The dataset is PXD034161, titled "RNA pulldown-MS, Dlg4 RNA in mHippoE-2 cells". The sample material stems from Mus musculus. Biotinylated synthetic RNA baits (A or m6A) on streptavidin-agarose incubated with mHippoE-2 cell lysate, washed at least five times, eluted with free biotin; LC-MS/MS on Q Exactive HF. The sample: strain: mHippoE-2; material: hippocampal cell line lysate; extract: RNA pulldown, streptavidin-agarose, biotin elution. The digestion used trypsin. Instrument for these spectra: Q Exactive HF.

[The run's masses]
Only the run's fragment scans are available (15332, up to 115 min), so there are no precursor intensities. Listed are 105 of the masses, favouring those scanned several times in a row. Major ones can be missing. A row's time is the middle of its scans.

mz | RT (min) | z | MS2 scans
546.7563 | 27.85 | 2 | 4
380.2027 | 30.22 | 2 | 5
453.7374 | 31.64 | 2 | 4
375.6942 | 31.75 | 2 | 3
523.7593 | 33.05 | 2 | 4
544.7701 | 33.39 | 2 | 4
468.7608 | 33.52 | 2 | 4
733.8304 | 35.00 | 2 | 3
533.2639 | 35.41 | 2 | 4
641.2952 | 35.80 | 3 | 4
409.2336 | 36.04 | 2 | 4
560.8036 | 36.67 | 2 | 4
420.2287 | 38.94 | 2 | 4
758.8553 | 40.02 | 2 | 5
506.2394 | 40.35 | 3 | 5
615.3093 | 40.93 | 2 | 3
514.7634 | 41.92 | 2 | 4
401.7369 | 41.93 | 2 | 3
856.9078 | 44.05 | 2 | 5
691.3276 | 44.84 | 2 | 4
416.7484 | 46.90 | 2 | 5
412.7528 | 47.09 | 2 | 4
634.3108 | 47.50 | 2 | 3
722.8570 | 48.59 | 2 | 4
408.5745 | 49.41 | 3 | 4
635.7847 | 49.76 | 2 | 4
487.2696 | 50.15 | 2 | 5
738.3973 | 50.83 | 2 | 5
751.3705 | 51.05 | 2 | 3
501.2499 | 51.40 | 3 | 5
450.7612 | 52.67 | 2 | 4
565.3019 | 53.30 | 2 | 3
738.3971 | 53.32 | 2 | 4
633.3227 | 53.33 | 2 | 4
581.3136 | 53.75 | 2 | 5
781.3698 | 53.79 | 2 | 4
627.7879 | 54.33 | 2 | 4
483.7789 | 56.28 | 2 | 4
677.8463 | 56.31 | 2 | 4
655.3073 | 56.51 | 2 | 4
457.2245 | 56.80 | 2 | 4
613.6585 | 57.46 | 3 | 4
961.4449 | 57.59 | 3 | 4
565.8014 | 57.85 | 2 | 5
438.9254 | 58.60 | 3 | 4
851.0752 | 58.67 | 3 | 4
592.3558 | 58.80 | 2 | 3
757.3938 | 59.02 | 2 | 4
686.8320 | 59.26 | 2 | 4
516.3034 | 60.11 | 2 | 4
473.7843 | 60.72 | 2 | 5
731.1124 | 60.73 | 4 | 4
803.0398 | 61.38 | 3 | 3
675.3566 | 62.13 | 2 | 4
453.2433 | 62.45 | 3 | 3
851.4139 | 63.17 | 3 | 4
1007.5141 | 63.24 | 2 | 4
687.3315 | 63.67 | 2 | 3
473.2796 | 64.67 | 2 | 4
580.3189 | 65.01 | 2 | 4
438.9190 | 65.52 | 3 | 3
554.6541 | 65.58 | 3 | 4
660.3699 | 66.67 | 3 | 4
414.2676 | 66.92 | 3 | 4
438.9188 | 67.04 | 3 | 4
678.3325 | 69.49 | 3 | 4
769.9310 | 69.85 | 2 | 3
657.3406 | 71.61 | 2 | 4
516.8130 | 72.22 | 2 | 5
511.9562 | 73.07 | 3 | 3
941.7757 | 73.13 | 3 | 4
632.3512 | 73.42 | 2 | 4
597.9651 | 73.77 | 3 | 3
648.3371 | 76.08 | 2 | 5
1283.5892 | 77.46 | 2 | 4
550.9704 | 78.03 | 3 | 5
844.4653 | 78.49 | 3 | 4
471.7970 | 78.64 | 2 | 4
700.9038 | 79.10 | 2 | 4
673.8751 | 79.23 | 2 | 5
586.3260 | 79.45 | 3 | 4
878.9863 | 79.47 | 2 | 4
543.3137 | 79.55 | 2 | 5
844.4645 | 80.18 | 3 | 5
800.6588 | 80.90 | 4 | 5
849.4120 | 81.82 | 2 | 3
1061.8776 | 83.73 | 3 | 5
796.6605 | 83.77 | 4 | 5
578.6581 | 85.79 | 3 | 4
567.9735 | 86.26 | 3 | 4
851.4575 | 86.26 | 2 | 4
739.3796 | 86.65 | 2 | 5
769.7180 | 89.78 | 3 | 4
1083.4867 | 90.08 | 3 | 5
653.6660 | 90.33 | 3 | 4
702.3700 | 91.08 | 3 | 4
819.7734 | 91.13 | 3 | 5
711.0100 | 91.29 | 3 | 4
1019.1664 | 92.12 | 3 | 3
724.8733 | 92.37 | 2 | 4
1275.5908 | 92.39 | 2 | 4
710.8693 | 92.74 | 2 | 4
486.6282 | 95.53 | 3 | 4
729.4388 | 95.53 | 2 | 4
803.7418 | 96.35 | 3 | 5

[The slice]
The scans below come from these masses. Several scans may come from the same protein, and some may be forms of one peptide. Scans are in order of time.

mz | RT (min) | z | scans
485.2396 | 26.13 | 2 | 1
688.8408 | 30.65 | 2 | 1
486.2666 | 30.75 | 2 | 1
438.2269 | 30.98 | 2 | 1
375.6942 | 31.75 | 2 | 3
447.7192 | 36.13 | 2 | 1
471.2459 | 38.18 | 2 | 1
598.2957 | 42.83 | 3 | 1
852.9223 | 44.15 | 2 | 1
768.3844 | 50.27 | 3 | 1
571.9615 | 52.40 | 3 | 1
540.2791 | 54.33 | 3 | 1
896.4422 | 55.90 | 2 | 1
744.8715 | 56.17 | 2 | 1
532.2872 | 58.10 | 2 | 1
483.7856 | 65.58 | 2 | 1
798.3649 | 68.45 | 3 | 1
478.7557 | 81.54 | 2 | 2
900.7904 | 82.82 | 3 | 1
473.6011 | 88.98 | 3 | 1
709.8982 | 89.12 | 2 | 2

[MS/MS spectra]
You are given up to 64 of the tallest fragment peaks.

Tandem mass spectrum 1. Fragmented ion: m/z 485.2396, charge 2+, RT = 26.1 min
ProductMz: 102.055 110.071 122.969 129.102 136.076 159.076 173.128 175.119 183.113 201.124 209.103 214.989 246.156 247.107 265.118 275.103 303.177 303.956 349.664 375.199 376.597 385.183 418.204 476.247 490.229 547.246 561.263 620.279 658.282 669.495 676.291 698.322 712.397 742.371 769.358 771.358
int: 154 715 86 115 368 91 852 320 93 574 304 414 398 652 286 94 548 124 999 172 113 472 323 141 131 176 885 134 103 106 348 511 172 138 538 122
Ranking:
1. SLAHADEAR (confidence 0.99)
Protein: Unconventional myosin-XVIIIa (Myo18a, Q9JMH9)
Annotated peaks:
349.66	y6++
561.26	y5
173.13	a2
110.07	imm H
201.12	b2
769.36	y7
698.32	y6
385.18	y7++
246.16	y2
175.12	y1
209.10	int(AH)
375.20	y3
102.06	imm E
490.23	y4
183.11	b2-H2O

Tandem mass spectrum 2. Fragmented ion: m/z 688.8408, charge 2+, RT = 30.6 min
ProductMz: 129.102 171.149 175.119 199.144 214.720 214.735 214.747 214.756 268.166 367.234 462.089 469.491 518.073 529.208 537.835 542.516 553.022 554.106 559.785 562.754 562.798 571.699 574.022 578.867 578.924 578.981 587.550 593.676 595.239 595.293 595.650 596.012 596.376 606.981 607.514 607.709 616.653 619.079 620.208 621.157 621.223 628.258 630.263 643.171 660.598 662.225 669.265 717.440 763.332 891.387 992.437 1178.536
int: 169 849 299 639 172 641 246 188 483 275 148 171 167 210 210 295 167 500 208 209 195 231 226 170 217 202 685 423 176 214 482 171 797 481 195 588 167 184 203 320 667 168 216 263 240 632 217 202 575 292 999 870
Ranking:
1. VVSVTQNSGSENR (confidence 0.90)
Protein: Serine protease FAM111A (Fam111a, Q9D2L9)
Annotated peaks:
992.44	y9
1178.54	y11
171.15	a2
199.14	b2
763.33	y7
268.17	b3-H2O
175.12	y1
891.39	y8
367.23	b4-H2O

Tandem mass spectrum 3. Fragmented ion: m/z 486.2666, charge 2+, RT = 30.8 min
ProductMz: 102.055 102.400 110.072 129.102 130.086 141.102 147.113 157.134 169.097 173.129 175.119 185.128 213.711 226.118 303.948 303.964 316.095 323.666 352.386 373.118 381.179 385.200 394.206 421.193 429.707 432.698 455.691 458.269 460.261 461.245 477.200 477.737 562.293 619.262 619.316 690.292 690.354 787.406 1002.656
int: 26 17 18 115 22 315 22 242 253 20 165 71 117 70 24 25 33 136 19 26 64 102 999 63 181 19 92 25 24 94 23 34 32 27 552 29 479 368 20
Ranking:
1. ALPAGTSAQR (confidence 0.99)
Protein: Gag-Pol polyprotein (A0A240FAT1)
Annotated peaks:
394.21	y8++
619.32	y6
690.35	y7
787.41	y8
141.10	int(PA-CO)
169.10	int(PA)
157.13	a2
175.12	y1
385.20	y8-H2O++
461.25	y4
185.13	b2
226.12	int(PAG)
562.29	y5

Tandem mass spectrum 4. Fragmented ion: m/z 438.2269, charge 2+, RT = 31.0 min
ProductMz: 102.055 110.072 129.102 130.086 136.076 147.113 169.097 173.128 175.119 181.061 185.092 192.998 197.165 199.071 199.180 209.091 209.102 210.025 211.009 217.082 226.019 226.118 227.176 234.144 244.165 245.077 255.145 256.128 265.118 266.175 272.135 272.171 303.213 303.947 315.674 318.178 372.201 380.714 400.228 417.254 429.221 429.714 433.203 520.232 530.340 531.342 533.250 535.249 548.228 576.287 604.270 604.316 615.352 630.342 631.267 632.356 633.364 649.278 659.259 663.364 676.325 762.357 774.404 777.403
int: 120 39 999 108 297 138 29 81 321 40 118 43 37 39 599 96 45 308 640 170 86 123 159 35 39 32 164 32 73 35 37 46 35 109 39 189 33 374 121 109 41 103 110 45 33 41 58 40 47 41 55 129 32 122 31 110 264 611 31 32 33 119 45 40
Ranking:
1. LLTDDGNK (confidence 0.99)
Protein: 26S proteasome non-ATPase regulatory subunit 2 (Psmd2, Q8VDM4)
Annotated peaks:
129.10	y1-H2O
649.28	y6
199.18	a2
318.18	y3
227.18	b2
147.11	y1
762.36	y7
433.20	y4
130.09	y1-NH3
429.71	precursor-NH3++
548.23	y5
429.22	precursor-H2O++
631.27	y6-H2O
Further peaks fit a co-eluting peptide: NKYEDEINKR/3 at m/z 436.89, with y1 175.12, y2 303.21, y3 417.25, y4 530.34, b4 535.25, y6 774.40

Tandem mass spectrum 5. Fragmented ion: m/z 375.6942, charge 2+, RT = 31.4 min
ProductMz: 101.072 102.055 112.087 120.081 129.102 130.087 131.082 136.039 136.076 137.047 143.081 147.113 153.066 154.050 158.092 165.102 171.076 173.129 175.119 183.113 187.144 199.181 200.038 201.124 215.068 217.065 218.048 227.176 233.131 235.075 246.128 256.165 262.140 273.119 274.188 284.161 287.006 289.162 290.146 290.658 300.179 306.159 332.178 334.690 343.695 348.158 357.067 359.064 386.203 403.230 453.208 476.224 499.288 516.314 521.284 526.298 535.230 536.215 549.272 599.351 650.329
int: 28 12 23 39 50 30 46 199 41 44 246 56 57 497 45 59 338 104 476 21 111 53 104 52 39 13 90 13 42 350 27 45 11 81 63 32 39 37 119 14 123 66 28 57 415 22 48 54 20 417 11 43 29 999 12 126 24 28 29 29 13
Ranking: not identified

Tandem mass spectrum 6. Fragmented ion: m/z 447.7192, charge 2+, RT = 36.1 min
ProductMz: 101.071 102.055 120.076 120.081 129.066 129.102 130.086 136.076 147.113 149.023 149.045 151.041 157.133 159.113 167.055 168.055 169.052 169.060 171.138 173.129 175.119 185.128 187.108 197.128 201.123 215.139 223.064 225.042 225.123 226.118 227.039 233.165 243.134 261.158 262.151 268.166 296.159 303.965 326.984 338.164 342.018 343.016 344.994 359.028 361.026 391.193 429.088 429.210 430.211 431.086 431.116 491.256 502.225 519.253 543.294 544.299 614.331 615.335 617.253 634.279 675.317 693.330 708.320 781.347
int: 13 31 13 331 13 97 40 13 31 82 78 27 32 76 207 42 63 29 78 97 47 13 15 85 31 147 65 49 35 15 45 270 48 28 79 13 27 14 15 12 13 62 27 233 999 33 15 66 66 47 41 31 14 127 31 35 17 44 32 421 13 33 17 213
Ranking:
1. LFDQESR (confidence 0.95)
Protein: Tastin (Troap, B7ZNG4)
Annotated peaks:
634.28	y5
120.08	imm F
233.17	a2
781.35	y6
519.25	y4
262.15	y2
175.12	y1
391.19	y3
617.25	y5-NH3
102.06	imm E
261.16	b2
502.23	y4-NH3
101.07	imm Q

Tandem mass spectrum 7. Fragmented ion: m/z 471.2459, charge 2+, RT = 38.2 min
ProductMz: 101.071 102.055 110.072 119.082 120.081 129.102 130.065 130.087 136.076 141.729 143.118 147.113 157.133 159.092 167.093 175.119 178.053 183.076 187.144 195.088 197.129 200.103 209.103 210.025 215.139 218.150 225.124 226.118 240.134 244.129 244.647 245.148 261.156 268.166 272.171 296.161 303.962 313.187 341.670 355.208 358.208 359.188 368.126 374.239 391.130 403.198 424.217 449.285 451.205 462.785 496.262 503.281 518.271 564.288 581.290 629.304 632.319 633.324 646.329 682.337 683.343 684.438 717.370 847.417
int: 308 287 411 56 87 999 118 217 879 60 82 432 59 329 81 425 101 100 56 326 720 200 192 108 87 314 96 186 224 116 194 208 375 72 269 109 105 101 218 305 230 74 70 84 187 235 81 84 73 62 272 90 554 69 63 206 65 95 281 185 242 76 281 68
Ranking:
1. [Gln->pyro-Glu]-QLAQYHAK (confidence 0.99)
Protein: 26S proteasome non-ATPase regulatory subunit 2 (Psmd2, Q8VDM4)
Annotated peaks:
129.10	y1-H2O
136.08	imm Y
197.13	a2
518.27	y4
147.11	y1
110.07	imm H
218.15	y2
101.07	imm Q
355.21	y3
646.33	y5
717.37	y6
130.09	y1-NH3
629.30	y5-NH3
296.16	b3
313.19	int(LAQ)
225.12	b2
424.22	b4
359.19	y6++
268.17	a3

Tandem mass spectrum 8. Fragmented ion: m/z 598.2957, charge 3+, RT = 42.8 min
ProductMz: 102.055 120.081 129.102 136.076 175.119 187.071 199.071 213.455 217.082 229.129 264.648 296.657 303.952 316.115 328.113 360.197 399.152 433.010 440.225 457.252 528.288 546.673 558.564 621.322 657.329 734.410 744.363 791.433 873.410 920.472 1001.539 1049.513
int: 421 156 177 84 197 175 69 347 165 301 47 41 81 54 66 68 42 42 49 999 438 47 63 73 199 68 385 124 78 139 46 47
Ranking:
1. KVEYTLGEESEAPGQR (confidence 0.99)
Protein: Eukaryotic translation initiation factor 4 gamma 1 (Eif4g1, Q6NZJ6)
Annotated peaks:
457.25	y4
528.29	y5
102.06	imm E
744.36	y7
229.13	y4++
657.33	y6
175.12	y1
187.07	int(GE)
217.08	int(ES)
920.47	b8
791.43	b7
136.08	imm Y
873.41	y8
621.32	b5
199.07	int(ES-H2O)
734.41	b6
360.20	y3
316.12	int(GEE)
440.23	y4-NH3
264.65	y5++
1049.51	b9

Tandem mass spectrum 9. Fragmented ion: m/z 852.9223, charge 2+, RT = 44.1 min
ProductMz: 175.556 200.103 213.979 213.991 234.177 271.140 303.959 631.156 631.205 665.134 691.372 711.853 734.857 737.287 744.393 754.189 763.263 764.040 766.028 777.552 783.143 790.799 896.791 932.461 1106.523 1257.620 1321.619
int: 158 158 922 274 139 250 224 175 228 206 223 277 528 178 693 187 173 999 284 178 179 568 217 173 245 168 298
Ranking:
1. AAGALGSASSGSM[Oxidation]PNLAAR (confidence 0.90)
Protein: FERM domain-containing protein 4A (Frmd4a, Q8BIE6)
Annotated peaks:
1321.62	y14
271.14	b4
1106.52	y11
932.46	y9
1257.62	y14-CH4SO
200.10	b3

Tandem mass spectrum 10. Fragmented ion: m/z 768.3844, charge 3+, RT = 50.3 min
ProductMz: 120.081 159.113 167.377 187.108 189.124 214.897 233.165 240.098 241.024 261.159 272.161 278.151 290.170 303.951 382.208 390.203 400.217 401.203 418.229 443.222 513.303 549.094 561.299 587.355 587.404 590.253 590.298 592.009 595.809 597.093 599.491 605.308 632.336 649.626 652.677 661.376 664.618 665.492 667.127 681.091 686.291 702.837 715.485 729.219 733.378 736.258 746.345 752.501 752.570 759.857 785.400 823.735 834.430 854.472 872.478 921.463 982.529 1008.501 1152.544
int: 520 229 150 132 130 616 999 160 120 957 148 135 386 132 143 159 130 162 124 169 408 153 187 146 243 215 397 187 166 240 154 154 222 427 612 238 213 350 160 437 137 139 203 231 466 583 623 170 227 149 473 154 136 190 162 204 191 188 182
Ranking:
1. LPVSVDSSPPTAGSSSTTASNVNK (confidence 0.90)
Protein: Girdin (Ccdc88a, Q5SNZ0)
Annotated peaks:
261.16	y2
785.40	b8
733.38	y7
632.34	y6
921.46	y9
1008.50	y10
561.30	y5
1152.54	y12
702.84	y15-NH3++
834.43	y8

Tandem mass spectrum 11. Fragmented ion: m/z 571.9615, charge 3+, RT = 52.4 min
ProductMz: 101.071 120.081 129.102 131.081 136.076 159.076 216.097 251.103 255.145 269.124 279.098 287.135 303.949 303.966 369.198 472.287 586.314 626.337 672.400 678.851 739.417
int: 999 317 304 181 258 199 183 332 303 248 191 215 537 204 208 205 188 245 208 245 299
Ranking:
1. ASQAGQTALM[Oxidation]LAVSHGR (confidence 0.90)
Protein: KN motif and ankyrin repeat domain-containing protein 2 (Kank2, Q8BX02) (or a close relative)
Annotated peaks:
101.07	imm Q
739.42	y7
269.12	b3-H2O
626.34	y6
678.85	y13++
287.14	b3
369.20	y3
159.08	b2
586.31	y11++
131.08	a2

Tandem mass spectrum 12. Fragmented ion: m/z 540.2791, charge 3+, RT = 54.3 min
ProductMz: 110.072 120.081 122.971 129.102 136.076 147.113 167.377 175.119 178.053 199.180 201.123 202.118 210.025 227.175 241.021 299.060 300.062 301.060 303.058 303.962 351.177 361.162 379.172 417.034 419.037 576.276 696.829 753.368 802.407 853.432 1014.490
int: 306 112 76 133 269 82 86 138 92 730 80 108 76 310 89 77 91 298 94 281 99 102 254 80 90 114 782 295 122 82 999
Ranking:
1. ILGPSHPDTSYYIR (confidence 0.90)
Protein: Protein fem-1 homolog C (Fem1c, Q8CEF1) (or a close relative)
Annotated peaks:
1014.49	y8
696.83	y12++
199.18	a2
227.18	b2
110.07	imm H
753.37	y13++
136.08	imm Y
379.17	int(GPSH)
175.12	y1
802.41	y6
576.28	y9++

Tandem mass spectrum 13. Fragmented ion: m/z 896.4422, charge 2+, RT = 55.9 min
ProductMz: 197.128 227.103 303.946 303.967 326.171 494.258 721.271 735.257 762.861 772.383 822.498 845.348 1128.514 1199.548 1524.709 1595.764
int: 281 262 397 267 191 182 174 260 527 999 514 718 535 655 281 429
Ranking:
1. VPAPEVASGPDPEEEIR (confidence 0.90)
Protein: KN motif and ankyrin repeat domain-containing protein 2 (Kank2, Q8BX02)
Annotated peaks:
772.38	y6
1199.55	y11
1128.51	y10
762.86	y14++
1595.76	y15
197.13	b2
1524.71	y14
227.10	int(PE)
326.17	int(PEV)
494.26	b5

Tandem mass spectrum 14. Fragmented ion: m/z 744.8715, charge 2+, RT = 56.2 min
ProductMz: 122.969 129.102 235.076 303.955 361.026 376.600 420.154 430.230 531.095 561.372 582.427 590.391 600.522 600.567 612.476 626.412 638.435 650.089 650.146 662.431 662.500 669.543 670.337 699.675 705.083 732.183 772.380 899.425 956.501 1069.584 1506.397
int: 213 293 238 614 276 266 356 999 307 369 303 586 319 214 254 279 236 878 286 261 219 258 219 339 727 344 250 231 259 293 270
Ranking:
1. M[Oxidation]SNALAIQVDPEGK (confidence 0.90)
Protein: SNW domain-containing protein 1 (Snw1, Q9CSN1)
Annotated peaks:
430.23	y4
420.15	b4
1069.58	y10
129.10	y1-H2O
956.50	y9
772.38	y7
235.08	b2

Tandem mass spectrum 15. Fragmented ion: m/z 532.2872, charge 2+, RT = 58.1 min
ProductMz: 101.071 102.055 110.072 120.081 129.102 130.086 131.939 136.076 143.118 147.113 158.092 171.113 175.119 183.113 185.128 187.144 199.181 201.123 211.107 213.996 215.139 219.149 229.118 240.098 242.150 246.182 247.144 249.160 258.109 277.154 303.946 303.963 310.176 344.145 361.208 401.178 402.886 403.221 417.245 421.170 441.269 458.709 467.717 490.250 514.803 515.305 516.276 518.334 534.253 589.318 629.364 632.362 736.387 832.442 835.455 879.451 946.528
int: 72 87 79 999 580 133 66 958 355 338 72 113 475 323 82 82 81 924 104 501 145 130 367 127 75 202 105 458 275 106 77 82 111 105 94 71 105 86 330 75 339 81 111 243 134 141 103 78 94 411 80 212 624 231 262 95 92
Ranking:
1. EVVFVEDVK (confidence 0.99)
Protein: E3 ubiquitin-protein ligase UBR5 (Ubr5, Q80TP3)
Annotated peaks:
120.08	imm F
201.12	a2
736.39	y6
129.10	y1-H2O
589.32	y5
229.12	b2
147.11	y1
835.46	y7
490.25	y4
246.18	y2
130.09	y1-NH3
310.18	b3-H2O
344.15	int(VED)
211.11	b2-H2O
361.21	y3
102.06	a1

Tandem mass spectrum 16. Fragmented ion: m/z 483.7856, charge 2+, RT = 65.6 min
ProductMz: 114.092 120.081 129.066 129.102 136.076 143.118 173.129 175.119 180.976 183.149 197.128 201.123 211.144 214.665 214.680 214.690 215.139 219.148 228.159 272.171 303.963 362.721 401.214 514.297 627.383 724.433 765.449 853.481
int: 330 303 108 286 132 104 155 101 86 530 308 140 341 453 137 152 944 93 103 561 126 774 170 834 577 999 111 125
Ranking:
1. EIPLLEPR (confidence 0.99)
Protein: Poly(A) RNA polymerase GLD2 (Tent2, Q91YI6)
Annotated peaks:
724.43	y6
215.14	a2
514.30	y4
362.72	y6++
627.38	y5
272.17	y2
183.15	int(IP-CO)
211.14	int(IP)
401.21	y3
175.12	y1

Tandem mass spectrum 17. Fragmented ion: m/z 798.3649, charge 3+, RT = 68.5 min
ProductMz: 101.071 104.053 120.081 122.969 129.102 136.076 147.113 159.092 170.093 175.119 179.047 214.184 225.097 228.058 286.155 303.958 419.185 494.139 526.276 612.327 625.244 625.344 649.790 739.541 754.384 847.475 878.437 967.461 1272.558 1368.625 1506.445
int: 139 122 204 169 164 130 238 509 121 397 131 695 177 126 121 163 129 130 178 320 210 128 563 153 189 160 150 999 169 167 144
Ranking: unidentified

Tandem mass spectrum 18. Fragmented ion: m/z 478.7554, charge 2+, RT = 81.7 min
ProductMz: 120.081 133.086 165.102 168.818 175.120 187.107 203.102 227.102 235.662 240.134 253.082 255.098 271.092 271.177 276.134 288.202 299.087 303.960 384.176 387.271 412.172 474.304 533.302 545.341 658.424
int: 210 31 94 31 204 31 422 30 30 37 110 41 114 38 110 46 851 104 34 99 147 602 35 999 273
Ranking: unidentified

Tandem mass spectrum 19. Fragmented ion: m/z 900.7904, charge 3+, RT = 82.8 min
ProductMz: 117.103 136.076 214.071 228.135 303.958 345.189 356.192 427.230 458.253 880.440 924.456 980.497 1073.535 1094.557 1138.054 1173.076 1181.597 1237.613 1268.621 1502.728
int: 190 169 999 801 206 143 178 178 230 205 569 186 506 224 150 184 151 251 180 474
Ranking:
1. VQQAQWLSGLSPHSSPEEPALPWR (confidence 0.90)
Protein: Tastin (Troap, B7ZNG4)
Annotated peaks:
228.14	b2
924.46	b8-NH3
1073.54	y19++
1502.73	y13
458.25	y3
1094.56	y9
880.44	y16++
980.50	y18++
1173.08	y21++
1268.62	y11
427.23	b4
356.19	b3
1181.60	y10

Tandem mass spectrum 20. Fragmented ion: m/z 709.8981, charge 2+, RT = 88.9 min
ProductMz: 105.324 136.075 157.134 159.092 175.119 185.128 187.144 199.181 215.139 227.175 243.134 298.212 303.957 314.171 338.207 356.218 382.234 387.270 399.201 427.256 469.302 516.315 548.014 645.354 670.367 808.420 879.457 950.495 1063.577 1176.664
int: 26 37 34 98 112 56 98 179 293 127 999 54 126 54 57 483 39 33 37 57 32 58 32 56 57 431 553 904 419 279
Ranking:
1. LELLAAYEEVIR (confidence 0.99)
Protein: Drebrin (Dbn1, Q9QXS6)
Annotated peaks:
243.13	b2
950.50	y8
879.46	y7
356.22	b3
808.42	y6
1063.58	y9
215.14	a2
1176.66	y10
199.18	int(LL-CO)
227.18	int(LL)
175.12	y1
516.32	y4
338.21	b3-H2O
427.26	int(ELLA)
185.13	int(LA)
645.35	y5
298.21	int(LLA)
136.08	imm Y
157.13	int(LA-CO)
387.27	y3
469.30	b4

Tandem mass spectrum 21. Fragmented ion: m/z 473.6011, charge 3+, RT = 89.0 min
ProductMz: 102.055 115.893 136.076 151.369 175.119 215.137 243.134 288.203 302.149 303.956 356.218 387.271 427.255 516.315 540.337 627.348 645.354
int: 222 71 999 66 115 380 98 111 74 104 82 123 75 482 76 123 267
Same neutral mass as scan 20, in a different charge state and at about the same time. Shared peaks include that scan's b2, b3, y1, y3, y4 and y5.
Ranking:
1. LELLAAYEEVIR (confidence 0.99)
Protein: Drebrin (Dbn1, Q9QXS6)
Annotated peaks:
136.08	imm Y
516.32	y4
215.14	a2
645.35	y5
102.06	imm E
387.27	y3
627.35	y5-H2O
175.12	y1
288.20	y2
243.13	b2
356.22	b3
540.34	b5
427.26	int(ELLA)

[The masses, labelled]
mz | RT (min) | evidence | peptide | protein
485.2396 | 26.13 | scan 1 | SLAHADEAR | Myo18a
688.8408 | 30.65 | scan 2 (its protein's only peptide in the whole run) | VVSVTQNSGSENR | Fam111a (rests on one peptide)
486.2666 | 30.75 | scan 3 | ALPAGTSAQR | Gag-Pol polyprotein (A0A240FAT1)
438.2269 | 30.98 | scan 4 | LLTDDGNK | Psmd2
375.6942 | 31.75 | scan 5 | no label | -
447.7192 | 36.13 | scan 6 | LFDQESR | Troap
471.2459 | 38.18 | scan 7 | [Gln->pyro-Glu]-QLAQYHAK | Psmd2
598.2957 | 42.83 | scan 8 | KVEYTLGEESEAPGQR | Eif4g1
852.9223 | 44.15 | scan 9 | AAGALGSASSGSM[Oxidation]PNLAAR | Frmd4a
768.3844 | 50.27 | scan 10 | LPVSVDSSPPTAGSSSTTASNVNK | Ccdc88a
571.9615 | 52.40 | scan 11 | ASQAGQTALM[Oxidation]LAVSHGR | Kank2 (or a close relative)
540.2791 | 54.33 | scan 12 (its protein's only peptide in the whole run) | ILGPSHPDTSYYIR | Fem1c (or a close relative) (rests on one peptide)
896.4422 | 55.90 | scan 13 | VPAPEVASGPDPEEEIR | Kank2
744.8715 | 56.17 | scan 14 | M[Oxidation]SNALAIQVDPEGK | Snw1
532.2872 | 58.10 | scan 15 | EVVFVEDVK | Ubr5
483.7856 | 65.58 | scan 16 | EIPLLEPR | Tent2
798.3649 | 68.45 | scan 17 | no label | -
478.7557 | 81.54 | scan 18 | no label | -
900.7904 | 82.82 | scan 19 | VQQAQWLSGLSPHSSPEEPALPWR | Troap
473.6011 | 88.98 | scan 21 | LELLAAYEEVIR | Dbn1
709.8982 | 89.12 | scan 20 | LELLAAYEEVIR | Dbn1

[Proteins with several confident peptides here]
- Scans 4 and 7: 2 peptides of 26S proteasome non-ATPase regulatory subunit 2 (Psmd2, Q8VDM4). These scans cover residues 390-397 and 747-754 of its 908 residues.
- Scans 6 and 19: 2 peptides of Tastin (Troap, B7ZNG4). These scans cover residues 328-351 and 357-363 of its 668 residues.
- Scans 11 and 13: 2 peptides of KN motif and ankyrin repeat domain-containing protein 2 (Kank2, Q8BX02). These scans cover residues 563-579 and 727-743 of its 843 residues. 1 of the peptides could also come from a close relative.